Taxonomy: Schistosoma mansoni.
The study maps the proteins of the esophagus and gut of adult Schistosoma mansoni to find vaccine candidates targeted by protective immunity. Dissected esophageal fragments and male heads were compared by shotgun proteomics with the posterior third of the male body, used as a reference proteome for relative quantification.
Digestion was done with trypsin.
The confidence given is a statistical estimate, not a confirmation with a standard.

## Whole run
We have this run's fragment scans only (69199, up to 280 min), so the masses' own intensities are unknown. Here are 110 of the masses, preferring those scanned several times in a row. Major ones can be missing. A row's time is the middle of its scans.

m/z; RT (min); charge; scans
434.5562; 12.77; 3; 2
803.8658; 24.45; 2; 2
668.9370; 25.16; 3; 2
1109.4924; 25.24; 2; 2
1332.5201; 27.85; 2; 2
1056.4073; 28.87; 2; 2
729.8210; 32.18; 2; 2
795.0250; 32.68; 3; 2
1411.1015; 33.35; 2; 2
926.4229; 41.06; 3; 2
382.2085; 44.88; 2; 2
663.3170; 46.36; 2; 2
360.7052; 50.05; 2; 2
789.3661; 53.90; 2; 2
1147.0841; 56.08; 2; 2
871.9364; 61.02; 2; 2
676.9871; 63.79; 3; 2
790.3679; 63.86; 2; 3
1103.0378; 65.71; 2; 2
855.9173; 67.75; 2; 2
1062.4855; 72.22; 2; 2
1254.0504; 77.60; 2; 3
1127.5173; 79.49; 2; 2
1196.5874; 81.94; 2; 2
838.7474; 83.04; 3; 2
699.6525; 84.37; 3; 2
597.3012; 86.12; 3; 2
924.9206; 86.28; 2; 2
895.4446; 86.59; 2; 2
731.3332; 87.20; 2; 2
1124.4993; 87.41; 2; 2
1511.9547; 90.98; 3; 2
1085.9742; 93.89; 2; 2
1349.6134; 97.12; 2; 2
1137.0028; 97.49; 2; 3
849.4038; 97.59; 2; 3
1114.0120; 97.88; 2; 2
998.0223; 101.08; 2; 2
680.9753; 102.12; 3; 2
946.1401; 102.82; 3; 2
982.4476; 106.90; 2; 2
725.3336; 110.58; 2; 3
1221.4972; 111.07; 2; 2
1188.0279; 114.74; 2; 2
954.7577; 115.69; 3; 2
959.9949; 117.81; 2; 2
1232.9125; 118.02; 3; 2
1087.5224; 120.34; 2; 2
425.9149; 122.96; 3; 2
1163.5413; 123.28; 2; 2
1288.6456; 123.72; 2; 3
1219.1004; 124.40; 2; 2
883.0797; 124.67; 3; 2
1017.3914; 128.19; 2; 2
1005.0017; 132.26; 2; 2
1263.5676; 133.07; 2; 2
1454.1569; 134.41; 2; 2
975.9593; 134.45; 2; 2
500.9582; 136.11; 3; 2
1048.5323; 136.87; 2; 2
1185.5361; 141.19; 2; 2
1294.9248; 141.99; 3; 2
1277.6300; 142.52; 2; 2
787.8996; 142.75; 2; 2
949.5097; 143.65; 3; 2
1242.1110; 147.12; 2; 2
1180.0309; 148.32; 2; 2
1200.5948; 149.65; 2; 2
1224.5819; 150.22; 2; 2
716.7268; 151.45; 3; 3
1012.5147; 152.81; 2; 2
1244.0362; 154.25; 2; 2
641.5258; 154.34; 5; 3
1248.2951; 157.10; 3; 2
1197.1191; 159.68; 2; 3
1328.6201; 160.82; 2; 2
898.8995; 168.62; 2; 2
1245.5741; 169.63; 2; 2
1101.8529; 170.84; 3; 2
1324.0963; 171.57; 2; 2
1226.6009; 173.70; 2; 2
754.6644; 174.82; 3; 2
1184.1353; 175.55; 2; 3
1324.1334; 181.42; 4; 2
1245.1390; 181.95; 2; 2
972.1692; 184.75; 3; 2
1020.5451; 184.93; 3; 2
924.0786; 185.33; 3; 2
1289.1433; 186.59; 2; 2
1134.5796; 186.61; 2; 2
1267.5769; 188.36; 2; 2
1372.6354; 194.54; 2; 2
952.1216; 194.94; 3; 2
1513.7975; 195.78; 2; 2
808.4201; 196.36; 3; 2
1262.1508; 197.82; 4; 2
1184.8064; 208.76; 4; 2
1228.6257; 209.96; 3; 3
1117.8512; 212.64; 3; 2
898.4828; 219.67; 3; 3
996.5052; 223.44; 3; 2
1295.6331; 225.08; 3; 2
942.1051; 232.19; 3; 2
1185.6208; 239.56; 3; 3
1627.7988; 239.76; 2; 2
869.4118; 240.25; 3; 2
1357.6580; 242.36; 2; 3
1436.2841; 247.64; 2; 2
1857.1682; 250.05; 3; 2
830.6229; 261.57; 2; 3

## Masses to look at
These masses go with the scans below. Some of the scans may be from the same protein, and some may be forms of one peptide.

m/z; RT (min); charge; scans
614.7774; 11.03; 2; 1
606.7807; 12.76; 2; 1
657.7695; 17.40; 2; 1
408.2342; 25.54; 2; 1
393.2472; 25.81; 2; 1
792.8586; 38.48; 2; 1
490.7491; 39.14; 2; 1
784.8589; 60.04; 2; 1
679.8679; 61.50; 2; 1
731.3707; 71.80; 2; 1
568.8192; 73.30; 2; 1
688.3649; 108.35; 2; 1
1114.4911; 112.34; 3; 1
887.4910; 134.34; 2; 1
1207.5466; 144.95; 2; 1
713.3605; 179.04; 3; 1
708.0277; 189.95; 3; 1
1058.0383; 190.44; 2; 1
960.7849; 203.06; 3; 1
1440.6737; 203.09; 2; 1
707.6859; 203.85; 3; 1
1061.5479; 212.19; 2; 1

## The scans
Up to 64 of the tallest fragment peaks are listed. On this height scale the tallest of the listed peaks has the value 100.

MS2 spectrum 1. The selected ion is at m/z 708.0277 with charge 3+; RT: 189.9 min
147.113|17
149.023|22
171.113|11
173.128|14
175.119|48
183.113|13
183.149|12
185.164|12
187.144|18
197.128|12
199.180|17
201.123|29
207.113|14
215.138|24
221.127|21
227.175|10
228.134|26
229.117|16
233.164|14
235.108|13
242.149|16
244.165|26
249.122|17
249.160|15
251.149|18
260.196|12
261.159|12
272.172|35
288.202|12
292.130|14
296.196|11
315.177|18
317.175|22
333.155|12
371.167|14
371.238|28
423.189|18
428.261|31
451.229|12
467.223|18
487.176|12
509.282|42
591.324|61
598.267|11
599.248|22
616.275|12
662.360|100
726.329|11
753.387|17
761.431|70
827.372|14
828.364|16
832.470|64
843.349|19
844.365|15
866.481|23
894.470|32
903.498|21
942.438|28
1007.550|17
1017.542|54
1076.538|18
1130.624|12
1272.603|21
Peaks accounted for: 175.119 y1+, 272.172 y2+, 371.238 y3+, 428.261 y4+, 591.324 y5+, 662.360 y6+, 761.431 y7+, 832.470 y8+, 903.498 y9+, 1017.542 y10+, 509.282 y10++, 1130.624 y11+, 616.275 b5+, 598.267 b5-H2O+, 599.248 b5-NH3+, 726.329 b6-H2O+, 827.372 b7-H2O+, 828.364 b7-NH3+, 1272.603 b11-H2O+, 171.113 AV internal, 197.128 VP internal, 207.113 AY-CO internal, 221.127 TF-CO internal, 228.134 NI internal, 233.164 FL-CO internal, 235.108 AY internal, 242.149 IQ internal, 249.122 TF internal, 261.159 FL internal, 292.130 AYG internal
Rank 1: QMENIQTFLNAAVAYGVPR (99%)

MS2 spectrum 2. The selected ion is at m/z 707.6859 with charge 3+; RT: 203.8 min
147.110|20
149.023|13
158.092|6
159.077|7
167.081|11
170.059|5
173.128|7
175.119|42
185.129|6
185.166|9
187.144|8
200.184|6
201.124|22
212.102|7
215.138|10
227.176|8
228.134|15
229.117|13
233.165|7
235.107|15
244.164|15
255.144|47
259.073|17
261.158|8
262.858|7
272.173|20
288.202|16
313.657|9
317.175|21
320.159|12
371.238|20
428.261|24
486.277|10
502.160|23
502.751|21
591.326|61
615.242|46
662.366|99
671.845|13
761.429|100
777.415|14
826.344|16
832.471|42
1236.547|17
Relative to scan 1, this peptide measures about 1.03 Da lighter. Recurring here: that scan's y1+, y2+, y3+, y4+, y5+, y6+, y7+ and y8+. Shifted by that mass: scan 1's b5+ to 615.242.
Peaks accounted for: 175.119 y1+, 272.173 y2+, 371.238 y3+, 428.261 y4+, 591.326 y5+, 662.366 y6+, 761.429 y7+, 832.471 y8+, 259.073 b2+, 502.160 b4+, 615.242 b5+, 158.092 y1-NH3+, 255.144 y2-NH3+, 826.344 b7-H2O+, 228.134 NI internal, 233.165 FL-CO internal, 235.107 AY internal, 261.158 FL internal, 320.159 YGV internal
Rank 1: (-17.03)-QM(+15.99)ENIQTFLNAAVAYGVPR (99%)

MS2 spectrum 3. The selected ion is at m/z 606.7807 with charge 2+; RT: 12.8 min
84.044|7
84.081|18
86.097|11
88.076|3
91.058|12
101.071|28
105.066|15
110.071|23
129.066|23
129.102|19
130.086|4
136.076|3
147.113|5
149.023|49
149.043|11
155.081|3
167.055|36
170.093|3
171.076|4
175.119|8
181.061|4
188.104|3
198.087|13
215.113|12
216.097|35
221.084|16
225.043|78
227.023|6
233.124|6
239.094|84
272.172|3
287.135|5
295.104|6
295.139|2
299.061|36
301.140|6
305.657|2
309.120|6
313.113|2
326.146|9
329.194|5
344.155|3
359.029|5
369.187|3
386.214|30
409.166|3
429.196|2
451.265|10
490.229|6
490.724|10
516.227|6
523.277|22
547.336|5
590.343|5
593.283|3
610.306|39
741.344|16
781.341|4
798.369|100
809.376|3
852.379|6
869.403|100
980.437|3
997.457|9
Peaks accounted for: 175.119 y1+, 272.172 y2+, 329.194 y3+, 386.214 y4+, 523.277 y5+, 610.306 y6+, 305.657 y6++, 741.344 y7+, 798.369 y8+, 869.403 y9+, 997.457 y10+, 129.066 b2+, 216.097 b3+, 344.155 b4+, 369.187 y4-NH3+, 593.283 y6-NH3+, 781.341 y8-NH3+, 852.379 y9-NH3+, 980.437 y10-NH3+, 490.229 y10-H2O++, 490.724 y10-NH3++, 198.087 b3-H2O+, 326.146 b4-H2O+, 101.071 a2+, 188.104 a3+, 155.081 GP internal, 287.135 ASQ internal, 84.044 imm Q-NH3, 110.071 imm H
Rank 1: GASQAGMSHGGPR (99%)

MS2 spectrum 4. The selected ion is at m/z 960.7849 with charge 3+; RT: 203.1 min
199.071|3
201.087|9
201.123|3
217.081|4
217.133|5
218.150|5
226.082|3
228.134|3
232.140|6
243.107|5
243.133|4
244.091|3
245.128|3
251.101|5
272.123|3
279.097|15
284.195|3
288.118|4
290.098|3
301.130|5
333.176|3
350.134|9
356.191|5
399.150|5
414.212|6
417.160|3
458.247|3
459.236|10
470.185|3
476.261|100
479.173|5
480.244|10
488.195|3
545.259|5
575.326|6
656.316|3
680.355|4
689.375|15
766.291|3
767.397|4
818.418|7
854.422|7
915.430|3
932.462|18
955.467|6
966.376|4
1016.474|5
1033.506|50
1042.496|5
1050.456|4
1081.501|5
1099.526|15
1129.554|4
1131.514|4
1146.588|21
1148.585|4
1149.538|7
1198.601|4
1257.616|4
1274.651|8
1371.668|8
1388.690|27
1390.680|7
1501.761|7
Peaks accounted for: 232.140 y2+, 476.261 y4+, 575.326 y5+, 689.375 y6+, 818.418 y7+, 932.462 y8+, 1033.506 y9+, 1146.588 y10+, 1274.651 y11+, 1388.690 y12+, 1501.761 y13+, 279.097 b2+, 350.134 b3+, 479.173 b4+, 766.291 b7+, 966.376 b9+, 458.247 y4-H2O+, 459.236 y4-NH3+, 915.430 y8-NH3+, 1016.474 y9-NH3+, 1129.554 y10-NH3+, 1257.616 y11-NH3+, 1371.668 y12-NH3+, 251.101 a2+, 199.071 ES-H2O internal, 201.087 AE internal, 217.081 ES internal, 217.133 PF-CO internal, 226.082 NE-H2O internal, 228.134 IN internal, 243.107 NQ internal, 244.091 NE internal, 245.128 PF internal, 272.123 AEA internal, 288.118 AES internal, 301.130 NW internal, 356.191 LNQ internal, 414.212 INW internal, 417.160 AESE internal
Rank 1: YDAESEAEAINWLNQLTNENVPFGR (99%)

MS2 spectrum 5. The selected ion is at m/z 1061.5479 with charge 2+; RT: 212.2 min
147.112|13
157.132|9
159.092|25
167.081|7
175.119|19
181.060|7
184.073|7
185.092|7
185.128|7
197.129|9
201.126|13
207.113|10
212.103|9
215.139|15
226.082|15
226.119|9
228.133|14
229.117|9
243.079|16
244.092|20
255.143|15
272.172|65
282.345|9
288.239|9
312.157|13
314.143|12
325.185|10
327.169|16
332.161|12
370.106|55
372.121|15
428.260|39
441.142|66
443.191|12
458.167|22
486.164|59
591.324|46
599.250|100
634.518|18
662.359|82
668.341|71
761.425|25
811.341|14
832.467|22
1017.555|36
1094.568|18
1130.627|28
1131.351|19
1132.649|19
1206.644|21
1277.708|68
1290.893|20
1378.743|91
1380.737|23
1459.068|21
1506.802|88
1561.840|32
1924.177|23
The same neutral mass as scan 1, at another charge, but 22 min later. Recurring here: scan 1's y2+, y4+, y5+, y6+, y7+, y8+, y10+ and y11+.
Peaks accounted for: 175.119 y1+, 272.172 y2+, 428.260 y4+, 591.324 y5+, 662.359 y6+, 761.425 y7+, 832.467 y8+, 1017.555 y10+, 1130.627 y11+, 1277.708 y12+, 1378.743 y13+, 1506.802 y14+, 255.143 y2-NH3+, 243.079 b2-NH3+, 372.121 b3-NH3+, 486.164 b4-NH3+, 599.250 b5-NH3+, 197.129 VP internal, 226.082 EN-H2O internal, 228.133 NI internal, 244.092 EN internal
Rank 1: QMENIQTFLNAAVAYGVPR (90%)

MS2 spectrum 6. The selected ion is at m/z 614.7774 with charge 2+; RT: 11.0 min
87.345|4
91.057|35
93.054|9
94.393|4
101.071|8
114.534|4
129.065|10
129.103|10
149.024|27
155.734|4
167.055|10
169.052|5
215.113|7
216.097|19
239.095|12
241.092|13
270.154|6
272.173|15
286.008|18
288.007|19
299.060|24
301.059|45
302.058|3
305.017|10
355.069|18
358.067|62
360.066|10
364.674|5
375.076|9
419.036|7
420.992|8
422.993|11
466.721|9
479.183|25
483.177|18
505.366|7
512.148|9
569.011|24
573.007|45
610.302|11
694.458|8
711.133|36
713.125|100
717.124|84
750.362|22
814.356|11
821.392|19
Against scan 3, the neutral mass is about 15.99 Da heavier. The peaks in common include scan 3's b2+, b3+, y2+ and y6+. Shifted by that mass: that scan's y8+ to 814.356.
Peaks accounted for: 272.173 y2+, 610.302 y6+, 814.356 y8+, 129.065 b2+, 216.097 b3+, 750.362 y8-CH4SO+, 101.071 a2+
Rank 1: GASQAGM(+15.99)SHGGPR (90%)

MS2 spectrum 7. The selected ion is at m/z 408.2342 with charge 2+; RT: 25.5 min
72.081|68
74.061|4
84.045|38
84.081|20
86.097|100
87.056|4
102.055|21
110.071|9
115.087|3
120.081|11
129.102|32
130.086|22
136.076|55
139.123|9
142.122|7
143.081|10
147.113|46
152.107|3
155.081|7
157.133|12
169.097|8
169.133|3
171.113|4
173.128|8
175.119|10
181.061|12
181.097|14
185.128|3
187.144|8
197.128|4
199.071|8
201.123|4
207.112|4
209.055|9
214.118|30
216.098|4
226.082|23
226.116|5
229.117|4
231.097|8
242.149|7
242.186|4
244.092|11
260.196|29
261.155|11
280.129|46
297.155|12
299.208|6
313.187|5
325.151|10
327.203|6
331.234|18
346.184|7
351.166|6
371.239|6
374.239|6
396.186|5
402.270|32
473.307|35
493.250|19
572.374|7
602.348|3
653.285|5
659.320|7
Peaks accounted for: 147.113 y1+, 260.196 y2+, 331.234 y3+, 402.270 y4+, 473.307 y5+, 572.374 y6+, 244.092 b2+, 129.102 y1-H2O+, 130.086 y1-NH3+, 242.186 y2-H2O+, 226.082 b2-H2O+, 325.151 b3-H2O+, 396.186 b4-H2O+, 102.055 a1+, 216.098 a2+, 115.087 AA-CO internal, 143.081 AA internal, 157.133 AL-CO internal, 171.113 VA internal, 185.128 AL internal, 214.118 NV internal, 242.149 VAA internal, 313.187 VAAA internal, 327.203 AAAL internal, 72.081 imm V, 84.045 imm E-H2O, 84.081 imm K-NH3, 86.097 imm L/I, 87.056 imm N
Rank 1: ENVAAALK (99%)

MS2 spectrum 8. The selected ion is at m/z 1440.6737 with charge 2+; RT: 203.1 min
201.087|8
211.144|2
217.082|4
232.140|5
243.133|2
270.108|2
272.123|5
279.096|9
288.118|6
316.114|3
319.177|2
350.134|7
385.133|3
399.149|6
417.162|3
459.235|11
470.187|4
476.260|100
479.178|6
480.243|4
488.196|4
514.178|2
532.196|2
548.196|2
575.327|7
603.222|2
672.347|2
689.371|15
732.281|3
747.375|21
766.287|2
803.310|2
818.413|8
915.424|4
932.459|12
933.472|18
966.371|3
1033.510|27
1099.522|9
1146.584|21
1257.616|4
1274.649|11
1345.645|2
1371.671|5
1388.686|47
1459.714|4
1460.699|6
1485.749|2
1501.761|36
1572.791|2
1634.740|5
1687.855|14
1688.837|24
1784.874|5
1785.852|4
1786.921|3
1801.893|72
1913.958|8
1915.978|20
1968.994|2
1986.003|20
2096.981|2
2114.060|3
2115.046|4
Same neutral mass as scan 4, in a different charge state and at about the same time. Shared peaks include scan 4's y6+, y7+, y8+, y9+, y10+, y11+, y12+ and y13+.
Peaks accounted for: 232.140 y2+, 476.260 y4+, 575.327 y5+, 689.371 y6+, 818.413 y7+, 932.459 y8+, 1033.510 y9+, 1146.584 y10+, 1274.649 y11+, 1388.686 y12+, 1501.761 y13+, 1687.855 y14+, 1801.893 y15+, 1986.003 y17+, 2115.046 y18+, 279.096 b2+, 350.134 b3+, 479.178 b4+, 766.287 b7+, 966.371 b9+, 459.235 y4-NH3+, 672.347 y6-NH3+, 915.424 y8-NH3+, 1257.616 y11-NH3+, 1371.671 y12-NH3+, 1784.874 y15-NH3+, 1968.994 y17-NH3+, 548.196 b5-H2O+, 201.087 AE internal, 217.082 ES internal, 270.108 AES-H2O internal, 272.123 AEA internal, 288.118 AES internal, 316.114 DAE internal, 417.162 AESE internal
Rank 1: YDAESEAEAINWLNQLTNENVPFGR (99%)

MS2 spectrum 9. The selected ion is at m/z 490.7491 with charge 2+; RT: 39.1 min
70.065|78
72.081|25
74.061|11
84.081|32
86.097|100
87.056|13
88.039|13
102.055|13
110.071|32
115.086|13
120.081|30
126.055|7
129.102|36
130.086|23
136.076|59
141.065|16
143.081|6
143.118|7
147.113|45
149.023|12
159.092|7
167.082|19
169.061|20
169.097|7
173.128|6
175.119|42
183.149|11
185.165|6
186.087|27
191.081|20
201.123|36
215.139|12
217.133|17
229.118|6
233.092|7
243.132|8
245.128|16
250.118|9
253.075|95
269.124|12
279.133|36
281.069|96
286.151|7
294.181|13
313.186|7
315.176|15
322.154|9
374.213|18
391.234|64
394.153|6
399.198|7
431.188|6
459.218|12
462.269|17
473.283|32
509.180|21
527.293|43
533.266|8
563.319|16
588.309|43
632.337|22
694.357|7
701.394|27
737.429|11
Peaks accounted for: 147.113 y1+, 294.181 y2+, 391.234 y3+, 462.269 y4+, 563.319 y5+, 694.357 y6+, 186.087 b2+, 129.102 y1-H2O+, 130.086 y1-NH3+, 169.061 b2-NH3+, 269.124 b3-H2O+, 70.065 imm P, 74.061 imm T, 84.081 imm K-NH3, 87.056 imm N, 120.081 imm F
Rank 1: ANTMTAPFK (99%)

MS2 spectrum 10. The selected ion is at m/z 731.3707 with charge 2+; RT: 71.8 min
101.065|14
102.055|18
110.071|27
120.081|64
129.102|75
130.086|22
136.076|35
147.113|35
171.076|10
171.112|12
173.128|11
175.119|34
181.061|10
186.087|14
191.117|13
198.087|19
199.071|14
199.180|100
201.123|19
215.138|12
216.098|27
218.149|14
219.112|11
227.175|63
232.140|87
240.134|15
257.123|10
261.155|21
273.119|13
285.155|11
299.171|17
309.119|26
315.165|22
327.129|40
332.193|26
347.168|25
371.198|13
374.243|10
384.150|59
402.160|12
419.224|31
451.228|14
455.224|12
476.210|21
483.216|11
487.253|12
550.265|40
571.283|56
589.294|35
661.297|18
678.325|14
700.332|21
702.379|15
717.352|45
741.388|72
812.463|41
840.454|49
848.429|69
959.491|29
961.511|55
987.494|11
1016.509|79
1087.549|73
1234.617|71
Peaks accounted for: 147.113 y1+, 261.155 y2+, 419.224 y4+, 550.265 y5+, 678.325 y6+, 848.429 y8+, 961.511 y9+, 402.160 b4+, 129.102 y1-H2O+, 130.086 y1-NH3+, 661.297 y6-NH3+, 199.071 b2-H2O+, 327.129 b3-H2O+, 384.150 b4-H2O+, 483.216 b5-H2O+, 102.055 a1+, 273.119 SQG internal, 285.155 QGV internal, 299.171 GLQ internal
Rank 1: ESQGVIGLQMGTNK (99%)

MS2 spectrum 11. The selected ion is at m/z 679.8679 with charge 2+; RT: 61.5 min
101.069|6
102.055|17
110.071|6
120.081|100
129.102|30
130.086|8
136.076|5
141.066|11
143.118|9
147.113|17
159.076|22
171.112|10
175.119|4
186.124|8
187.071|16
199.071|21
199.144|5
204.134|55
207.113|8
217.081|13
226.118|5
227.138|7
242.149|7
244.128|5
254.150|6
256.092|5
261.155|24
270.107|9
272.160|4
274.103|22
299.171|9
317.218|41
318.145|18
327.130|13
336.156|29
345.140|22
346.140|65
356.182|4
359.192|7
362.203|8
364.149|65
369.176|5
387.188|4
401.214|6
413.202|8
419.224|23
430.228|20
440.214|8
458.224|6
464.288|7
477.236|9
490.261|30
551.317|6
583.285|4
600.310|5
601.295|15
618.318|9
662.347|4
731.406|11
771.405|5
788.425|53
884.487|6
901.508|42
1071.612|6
Peaks accounted for: 147.113 y1+, 261.155 y2+, 362.203 y3+, 419.224 y4+, 490.261 y5+, 618.318 y6+, 731.406 y7+, 788.425 y8+, 901.508 y9+, 1071.612 y11+, 159.076 b2+, 345.140 b4+, 458.224 b5+, 129.102 y1-H2O+, 130.086 y1-NH3+, 244.128 y2-NH3+, 401.214 y4-H2O+, 600.310 y6-H2O+, 601.295 y6-NH3+, 771.405 y8-NH3+, 884.487 y9-NH3+, 141.066 b2-H2O+, 270.107 b3-H2O+, 327.130 b4-H2O+, 440.214 b5-H2O+, 430.228 a5+, 256.092 SEG-H2O internal, 274.103 SEG internal, 299.171 GLQ internal, 387.188 SEGI internal, 102.055 imm E
Rank 1: ASEGIIGLQAGTNK (99%)

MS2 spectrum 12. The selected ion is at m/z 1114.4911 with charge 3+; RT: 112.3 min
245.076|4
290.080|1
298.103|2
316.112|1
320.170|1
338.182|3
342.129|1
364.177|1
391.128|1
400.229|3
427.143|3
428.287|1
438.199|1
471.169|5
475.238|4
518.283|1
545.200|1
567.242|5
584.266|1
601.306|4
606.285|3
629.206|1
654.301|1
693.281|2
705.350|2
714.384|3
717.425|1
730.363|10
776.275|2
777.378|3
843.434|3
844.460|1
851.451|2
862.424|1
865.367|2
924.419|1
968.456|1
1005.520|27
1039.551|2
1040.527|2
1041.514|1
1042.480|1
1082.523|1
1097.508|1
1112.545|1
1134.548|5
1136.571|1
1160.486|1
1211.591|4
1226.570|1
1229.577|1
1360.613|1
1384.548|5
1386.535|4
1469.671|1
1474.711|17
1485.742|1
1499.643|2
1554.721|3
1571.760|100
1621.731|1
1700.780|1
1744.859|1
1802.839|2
Peaks accounted for: 400.229 y3+, 601.306 y5+, 714.384 y6+, 851.451 y7+, 1005.520 y9+, 1134.548 y10+, 1474.711 y13+, 1571.760 y14+, 1700.780 y15+, 245.076 b2+, 316.112 b3+, 1360.613 y12-NH3+, 1554.721 y14-NH3+, 777.378 y14-H2O++, 298.103 b3-H2O+, 427.143 b4-H2O+, 629.206 b6-H2O+, 776.275 b7-H2O+, 290.080 C(+57.02)E internal, 391.128 C(+57.02)ET internal, 438.199 EPPN internal, 567.242 PPNEE internal
Rank 1: EDAESDFVSVC(+57.02)ETATEPPNEEPGHINSPQR (90%)

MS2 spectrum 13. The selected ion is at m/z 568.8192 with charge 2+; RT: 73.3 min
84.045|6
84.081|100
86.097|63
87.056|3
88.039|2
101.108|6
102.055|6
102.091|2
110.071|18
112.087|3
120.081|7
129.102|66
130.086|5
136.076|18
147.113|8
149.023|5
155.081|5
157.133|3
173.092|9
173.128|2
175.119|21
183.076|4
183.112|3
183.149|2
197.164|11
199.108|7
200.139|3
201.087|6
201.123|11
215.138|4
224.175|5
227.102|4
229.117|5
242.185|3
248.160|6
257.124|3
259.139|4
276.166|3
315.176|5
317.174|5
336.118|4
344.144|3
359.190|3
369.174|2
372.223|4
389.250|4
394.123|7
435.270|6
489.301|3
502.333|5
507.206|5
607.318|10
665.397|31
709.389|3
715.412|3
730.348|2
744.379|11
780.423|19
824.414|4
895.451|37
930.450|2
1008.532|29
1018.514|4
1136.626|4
Peaks accounted for: 175.119 y1+, 276.166 y2+, 389.250 y3+, 502.333 y4+, 665.397 y5+, 780.423 y6+, 895.451 y7+, 1008.532 y8+, 242.185 b2+, 259.139 y2-NH3+, 372.223 y3-NH3+, 224.175 b2-H2O+, 101.108 a1+, 1136.626 precursor+, 344.144 LDD internal, 394.123 DDY internal, 507.206 LDDY internal, 84.081 imm K-NH3, 86.097 imm L/I, 88.039 imm D, 112.087 imm R-NH3, 136.076 imm Y
Rank 1: KLDDYLLTR (99%)
Likely interfering peptide: VPEC(+57.02)NSSWHGDFIR/3 at m/z 568.59, with 435.270 y3+, 607.318 y5+, 744.379 y6+, 930.450 y7+

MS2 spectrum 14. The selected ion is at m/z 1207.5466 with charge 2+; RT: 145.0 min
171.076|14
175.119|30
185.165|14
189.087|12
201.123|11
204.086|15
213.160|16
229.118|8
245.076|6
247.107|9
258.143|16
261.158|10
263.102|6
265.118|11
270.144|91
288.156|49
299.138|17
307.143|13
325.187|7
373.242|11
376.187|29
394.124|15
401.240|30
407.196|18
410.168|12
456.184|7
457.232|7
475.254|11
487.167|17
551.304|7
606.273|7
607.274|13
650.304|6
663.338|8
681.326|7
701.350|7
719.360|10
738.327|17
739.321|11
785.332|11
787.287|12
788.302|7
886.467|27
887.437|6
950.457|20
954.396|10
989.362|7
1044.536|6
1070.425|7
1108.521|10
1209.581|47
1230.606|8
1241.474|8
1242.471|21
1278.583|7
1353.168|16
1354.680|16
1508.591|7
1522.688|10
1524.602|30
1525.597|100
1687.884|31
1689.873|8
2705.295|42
Peaks accounted for: 407.196 y3+, 607.274 y5+, 738.327 y6+, 954.396 y8+, 1241.474 y11+, 1524.602 y13+, 189.087 b2+, 288.156 b3+, 401.240 b4+, 663.338 b6+, 258.143 y2-H2O+, 171.076 b2-H2O+, 270.144 b3-H2O+, 373.242 a4+, 376.187 IFD internal, 475.254 VIFD internal
Rank 1: STVIFDVKPWGDDTDMAEMEK (99%)

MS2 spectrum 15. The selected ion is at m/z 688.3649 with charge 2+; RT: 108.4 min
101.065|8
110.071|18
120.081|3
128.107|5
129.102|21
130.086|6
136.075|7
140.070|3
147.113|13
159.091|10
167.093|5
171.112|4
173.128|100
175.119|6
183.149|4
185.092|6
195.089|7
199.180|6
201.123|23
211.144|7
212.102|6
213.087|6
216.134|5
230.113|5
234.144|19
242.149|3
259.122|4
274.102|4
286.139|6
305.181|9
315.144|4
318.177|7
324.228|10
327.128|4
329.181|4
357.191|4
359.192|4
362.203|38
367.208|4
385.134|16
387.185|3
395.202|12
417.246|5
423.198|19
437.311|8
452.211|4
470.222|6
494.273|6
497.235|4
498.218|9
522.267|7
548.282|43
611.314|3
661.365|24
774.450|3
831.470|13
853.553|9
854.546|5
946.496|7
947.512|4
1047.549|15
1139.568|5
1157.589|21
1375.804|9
Peaks accounted for: 147.113 y1+, 234.144 y2+, 305.181 y3+, 362.203 y4+, 548.282 y5+, 661.365 y6+, 774.450 y7+, 831.470 y8+, 946.496 y9+, 1047.549 y10+, 201.123 b2+, 329.181 b3+, 129.102 y1-H2O+, 130.086 y1-NH3+, 216.134 y2-H2O+, 1157.589 y11-H2O+, 173.128 a2+, 171.112 GL internal, 212.102 QT-H2O internal, 230.113 QT internal, 242.149 IQ internal, 274.102 TDG internal, 286.139 DGL internal, 315.144 WGA internal, 357.191 LWG internal, 387.185 TDGL internal, 159.091 imm W
Rank 1: SIQTDGLLWGASK (99%)

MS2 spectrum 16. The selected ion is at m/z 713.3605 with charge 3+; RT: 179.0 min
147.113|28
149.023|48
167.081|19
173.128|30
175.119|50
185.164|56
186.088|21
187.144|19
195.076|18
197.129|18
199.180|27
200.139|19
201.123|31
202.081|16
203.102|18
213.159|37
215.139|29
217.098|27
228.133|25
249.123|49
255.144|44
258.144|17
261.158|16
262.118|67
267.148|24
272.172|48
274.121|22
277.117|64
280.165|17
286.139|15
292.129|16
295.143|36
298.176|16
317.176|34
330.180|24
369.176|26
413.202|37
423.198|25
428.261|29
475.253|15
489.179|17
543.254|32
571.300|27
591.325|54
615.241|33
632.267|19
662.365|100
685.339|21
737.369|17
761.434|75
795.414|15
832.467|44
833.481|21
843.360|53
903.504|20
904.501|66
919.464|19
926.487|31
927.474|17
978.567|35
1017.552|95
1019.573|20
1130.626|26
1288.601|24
Compared with scan 5, this peptide measures about 15.98 Da heavier. Recurring here: that scan's y2+, y4+, y5+, y6+, y7+, y8+, y10+ and y11+.
Peaks accounted for: 175.119 y1+, 272.172 y2+, 428.261 y4+, 591.325 y5+, 662.365 y6+, 761.434 y7+, 832.467 y8+, 903.504 y9+, 1017.552 y10+, 1130.626 y11+, 632.267 b5+, 255.144 y2-NH3+, 615.241 b5-NH3+, 843.360 b7-H2O+, 1288.601 b11-H2O+, 292.129 AYG internal
Rank 1: QM(+15.99)ENIQTFLNAAVAYGVPR (99%)

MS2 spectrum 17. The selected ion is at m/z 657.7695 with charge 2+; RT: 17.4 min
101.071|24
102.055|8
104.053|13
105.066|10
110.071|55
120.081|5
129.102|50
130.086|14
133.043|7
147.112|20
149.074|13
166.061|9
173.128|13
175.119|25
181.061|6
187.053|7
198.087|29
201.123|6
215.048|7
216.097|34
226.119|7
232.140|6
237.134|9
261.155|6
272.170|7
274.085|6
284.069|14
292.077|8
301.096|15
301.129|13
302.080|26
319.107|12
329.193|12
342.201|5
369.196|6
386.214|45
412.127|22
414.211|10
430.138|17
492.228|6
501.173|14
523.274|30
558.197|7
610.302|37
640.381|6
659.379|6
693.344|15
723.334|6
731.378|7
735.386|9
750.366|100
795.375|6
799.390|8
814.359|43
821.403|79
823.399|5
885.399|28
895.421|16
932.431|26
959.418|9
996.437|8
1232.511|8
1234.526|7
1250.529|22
Peaks accounted for: 175.119 y1+, 272.170 y2+, 329.193 y3+, 386.214 y4+, 523.274 y5+, 610.302 y6+, 814.359 y8+, 885.399 y9+, 996.437 y10+, 319.107 b3+, 430.138 b4+, 501.173 b5+, 558.197 b6+, 693.344 y7-CH4SO+, 750.366 y8-CH4SO+, 821.403 y9-CH4SO+, 932.431 y10-CH4SO+, 301.096 b3-H2O+, 412.127 b4-H2O+, 133.043 a1+, 104.053 imm M, 110.071 imm H
Rank 1: C(+57.02)ASQ(-17.03)AGM(+15.99)SHGGPR (70%)

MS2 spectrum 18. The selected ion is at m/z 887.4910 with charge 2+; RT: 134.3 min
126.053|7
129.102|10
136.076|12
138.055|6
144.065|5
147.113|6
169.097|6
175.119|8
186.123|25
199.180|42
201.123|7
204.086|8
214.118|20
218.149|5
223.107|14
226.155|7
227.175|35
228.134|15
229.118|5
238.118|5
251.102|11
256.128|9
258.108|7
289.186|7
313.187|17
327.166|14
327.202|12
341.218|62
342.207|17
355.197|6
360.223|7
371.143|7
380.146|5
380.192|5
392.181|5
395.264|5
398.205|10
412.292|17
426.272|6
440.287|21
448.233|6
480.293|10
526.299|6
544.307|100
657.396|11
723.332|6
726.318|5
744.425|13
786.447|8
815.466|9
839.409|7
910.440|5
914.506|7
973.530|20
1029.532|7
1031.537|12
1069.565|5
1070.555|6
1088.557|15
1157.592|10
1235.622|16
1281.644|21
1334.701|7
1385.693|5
Peaks accounted for: 147.113 y1+, 218.149 y2+, 289.186 y3+, 360.223 y4+, 544.307 y6+, 657.396 y7+, 744.425 y8+, 815.466 y9+, 973.530 y11+, 1088.557 y12+, 1235.622 y13+, 1334.701 y14+, 227.175 b2+, 341.218 b3+, 440.287 b4+, 129.102 y1-H2O+, 201.123 y2-NH3+, 526.299 y6-H2O+, 1070.555 y12-H2O+, 199.180 a2+, 412.292 a4+, 186.123 NV-CO internal, 214.118 NV internal, 228.134 IN internal, 238.118 PSA-H2O internal, 256.128 PSA internal, 313.187 NVV internal, 327.166 PSAA internal, 327.202 INV internal, 398.205 PSAAA internal, 426.272 INVV internal
Rank 1: LINVVFDGTASLPSAAAK (99%)

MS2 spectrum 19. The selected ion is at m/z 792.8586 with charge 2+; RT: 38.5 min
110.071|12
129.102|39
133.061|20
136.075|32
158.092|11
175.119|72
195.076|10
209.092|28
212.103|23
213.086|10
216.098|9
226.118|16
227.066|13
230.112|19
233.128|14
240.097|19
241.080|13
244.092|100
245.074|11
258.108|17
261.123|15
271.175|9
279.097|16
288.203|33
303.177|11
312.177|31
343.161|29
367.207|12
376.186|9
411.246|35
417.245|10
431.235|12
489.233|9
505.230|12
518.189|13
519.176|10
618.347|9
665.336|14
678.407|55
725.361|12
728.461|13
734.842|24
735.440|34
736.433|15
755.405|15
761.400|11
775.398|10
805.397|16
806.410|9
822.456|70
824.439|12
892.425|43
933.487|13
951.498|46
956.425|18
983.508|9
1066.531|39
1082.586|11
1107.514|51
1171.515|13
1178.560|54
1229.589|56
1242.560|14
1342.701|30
Peaks accounted for: 175.119 y1+, 303.177 y2+, 431.235 y4+, 665.336 y6+, 956.425 y9+, 1171.515 y11+, 1242.560 y12+, 244.092 b2+, 343.161 b3+, 158.092 y1-NH3+, 805.397 y8-CH4SO+, 892.425 y9-CH4SO+, 1107.514 y11-CH4SO+, 1178.560 y12-CH4SO+, 227.066 b2-NH3+, 216.098 a2+
Rank 1: DQVASQSGM(+15.99)SFGAQR (99%)
Likely interfering peptide: NKPYVEVHVGSEVK/2 at m/z 792.92, with 618.347 y6+, 755.405 y7+, 983.508 y9+, 1082.586 y10+, 1342.701 y12+

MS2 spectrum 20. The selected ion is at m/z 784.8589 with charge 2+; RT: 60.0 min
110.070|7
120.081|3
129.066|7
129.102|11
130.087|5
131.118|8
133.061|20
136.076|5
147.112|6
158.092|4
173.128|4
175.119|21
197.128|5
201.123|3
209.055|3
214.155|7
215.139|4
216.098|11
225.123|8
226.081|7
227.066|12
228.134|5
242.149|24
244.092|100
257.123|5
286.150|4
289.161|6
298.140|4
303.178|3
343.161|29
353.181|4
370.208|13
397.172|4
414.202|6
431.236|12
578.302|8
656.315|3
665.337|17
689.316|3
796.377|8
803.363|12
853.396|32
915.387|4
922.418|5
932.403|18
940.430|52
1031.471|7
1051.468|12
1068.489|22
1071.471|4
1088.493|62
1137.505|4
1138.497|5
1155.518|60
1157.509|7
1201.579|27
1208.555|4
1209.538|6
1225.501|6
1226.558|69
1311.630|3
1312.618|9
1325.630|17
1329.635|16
Relative to scan 19, this peptide measures about 16.00 Da lighter. Recurring here: scan 19's b2+, b3+, y1+, y2+, y4+ and y6+. Shifted by that mass: scan 19's y9+ to 940.430, y11+ to 1155.518, y12+ to 1226.558.
Peaks accounted for: 175.119 y1+, 303.178 y2+, 431.236 y4+, 578.302 y5+, 665.337 y6+, 796.377 y7+, 853.396 y8+, 940.430 y9+, 1068.489 y10+, 1155.518 y11+, 1226.558 y12+, 1325.630 y13+, 244.092 b2+, 343.161 b3+, 414.202 b4+, 158.092 y1-NH3+, 286.150 y2-NH3+, 922.418 y9-H2O+, 1051.468 y10-NH3+, 1137.505 y11-H2O+, 1208.555 y12-H2O+, 1209.538 y12-NH3+, 226.081 b2-H2O+, 227.066 b2-NH3+, 397.172 b4-NH3+, 216.098 a2+, 129.066 GA internal, 228.134 QV internal, 257.123 GAQ internal, 120.081 imm F
Rank 1: DQVASQSGMSFGAQR (99%)

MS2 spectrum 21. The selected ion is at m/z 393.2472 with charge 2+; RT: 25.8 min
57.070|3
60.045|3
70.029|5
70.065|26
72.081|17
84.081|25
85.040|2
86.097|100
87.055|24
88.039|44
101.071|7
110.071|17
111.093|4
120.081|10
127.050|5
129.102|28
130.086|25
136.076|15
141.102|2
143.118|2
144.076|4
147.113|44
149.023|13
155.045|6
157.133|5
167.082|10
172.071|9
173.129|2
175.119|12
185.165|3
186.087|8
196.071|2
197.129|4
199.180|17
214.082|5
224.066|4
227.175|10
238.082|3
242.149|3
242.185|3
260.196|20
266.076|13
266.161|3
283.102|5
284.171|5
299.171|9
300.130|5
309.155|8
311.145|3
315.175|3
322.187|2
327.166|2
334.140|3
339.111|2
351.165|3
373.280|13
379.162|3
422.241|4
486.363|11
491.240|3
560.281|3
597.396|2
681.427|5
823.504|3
Peaks accounted for: 147.113 y1+, 260.196 y2+, 373.280 y3+, 486.363 y4+, 172.071 b2+, 300.130 b3+, 129.102 y1-H2O+, 130.086 y1-NH3+, 242.185 y2-H2O+, 597.396 y5-NH3+, 155.045 b2-NH3+, 283.102 b3-NH3+, 87.055 a1+, 144.076 a2+, 186.087 GQ internal, 199.180 IL-CO internal, 227.175 IL internal, 242.149 QI internal, 299.171 GQI internal, 84.081 imm K-NH3, 86.097 imm L/I, 101.071 imm Q
Rank 1: NGQILIK (98%)

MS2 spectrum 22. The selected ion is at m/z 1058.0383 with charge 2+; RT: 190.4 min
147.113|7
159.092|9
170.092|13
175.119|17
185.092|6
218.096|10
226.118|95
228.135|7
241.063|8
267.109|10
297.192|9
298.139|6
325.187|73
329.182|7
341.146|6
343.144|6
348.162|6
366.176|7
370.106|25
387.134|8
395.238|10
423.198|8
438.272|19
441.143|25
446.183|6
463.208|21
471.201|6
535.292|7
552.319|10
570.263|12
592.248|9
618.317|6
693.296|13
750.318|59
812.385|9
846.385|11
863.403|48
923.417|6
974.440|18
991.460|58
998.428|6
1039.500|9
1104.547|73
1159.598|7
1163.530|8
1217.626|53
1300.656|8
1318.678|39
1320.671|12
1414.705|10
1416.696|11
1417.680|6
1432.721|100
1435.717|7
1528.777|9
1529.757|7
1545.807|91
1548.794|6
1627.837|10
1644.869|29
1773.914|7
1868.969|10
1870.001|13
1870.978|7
Peaks accounted for: 175.119 y1+, 463.208 y3+, 592.248 y4+, 693.296 y5+, 750.318 y6+, 863.403 y7+, 991.460 y8+, 1104.547 y9+, 1217.626 y10+, 1318.678 y11+, 1432.721 y12+, 1545.807 y13+, 1644.869 y14+, 1870.001 y16+, 343.144 b3+, 471.201 b4+, 446.183 y3-NH3+, 846.385 y7-NH3+, 974.440 y8-NH3+, 1300.656 y11-H2O+, 1414.705 y12-H2O+, 1528.777 y13-NH3+, 1627.837 y14-NH3+, 218.096 a2+, 226.118 PQ internal, 228.135 QV internal, 325.187 PQV internal, 329.182 LNT internal, 438.272 PQVL internal
Rank 1: NMPQVLNTLLQLGTEC(+57.02)QR (99%)

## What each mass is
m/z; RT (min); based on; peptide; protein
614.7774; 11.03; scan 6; GASQAGM(+15.99)SHGGPR; Calponin (G4LUS0)
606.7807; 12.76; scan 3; GASQAGMSHGGPR; Calponin (G4LUS0)
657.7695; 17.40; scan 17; C(+57.02)ASQ(-17.03)AGM(+15.99)SHGGPR (uncertain); Calponin (G4LUS0), if the peptide is right
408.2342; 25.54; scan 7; ENVAAALK; Calponin (G4LUS0)
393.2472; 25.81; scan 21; NGQILIK; Calponin (G4LUS0)
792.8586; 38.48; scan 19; DQVASQSGM(+15.99)SFGAQR; Calponin (G4LUS0)
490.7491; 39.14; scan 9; ANTMTAPFK; Calponin (G4LUS0)
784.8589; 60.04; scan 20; DQVASQSGMSFGAQR; Calponin (G4LUS0)
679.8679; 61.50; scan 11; ASEGIIGLQAGTNK; Calponin (G4LUS0)
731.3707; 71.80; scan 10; ESQGVIGLQMGTNK; Calponin (G4LUS0)
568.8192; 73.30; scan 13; KLDDYLLTR; Elongation factor 1-beta, putative (A0A3Q0KDY8)
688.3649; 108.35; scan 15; SIQTDGLLWGASK; Elongation factor 1-beta, putative (A0A3Q0KDY8)
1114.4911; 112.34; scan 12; EDAESDFVSVC(+57.02)ETATEPPNEEPGHINSPQR; Eukaryotic translation initiation factor 3 subunit D (A0A5K4F2J9)
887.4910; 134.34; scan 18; LINVVFDGTASLPSAAAK; Calponin (G4LUS0)
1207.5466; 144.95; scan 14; STVIFDVKPWGDDTDMAEMEK; Elongation factor 1-beta, putative (A0A3Q0KDY8)
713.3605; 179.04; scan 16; QM(+15.99)ENIQTFLNAAVAYGVPR; Calponin (G4LUS0)
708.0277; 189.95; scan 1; QMENIQTFLNAAVAYGVPR; Calponin (G4LUS0)
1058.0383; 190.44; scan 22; NMPQVLNTLLQLGTEC(+57.02)QR; Calponin (G4LUS0)
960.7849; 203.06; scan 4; YDAESEAEAINWLNQLTNENVPFGR; Calponin (G4LUS0)
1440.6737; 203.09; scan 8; YDAESEAEAINWLNQLTNENVPFGR; Calponin (G4LUS0)
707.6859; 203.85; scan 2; (-17.03)-QM(+15.99)ENIQTFLNAAVAYGVPR; Calponin (G4LUS0)
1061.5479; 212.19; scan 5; QMENIQTFLNAAVAYGVPR; Calponin (G4LUS0)

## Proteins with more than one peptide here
- Scans 1, 2, 3, 4, 5, 6, 7, 8, 9, 10, 11, 16, 18, 19, 20, 21 and 22: 11 peptides of Calponin (G4LUS0). These scans cover residues 22-79, 86-113, 127-144, 171-184, 210-236 and 341-355 of its 361 residues. Scan 17 may belong here too.
- Scans 13, 14 and 15: 3 peptides of Elongation factor 1-beta, putative (A0A3Q0KDY8). These scans cover residues 15-23, 129-149 and 153-165 of its 214 residues.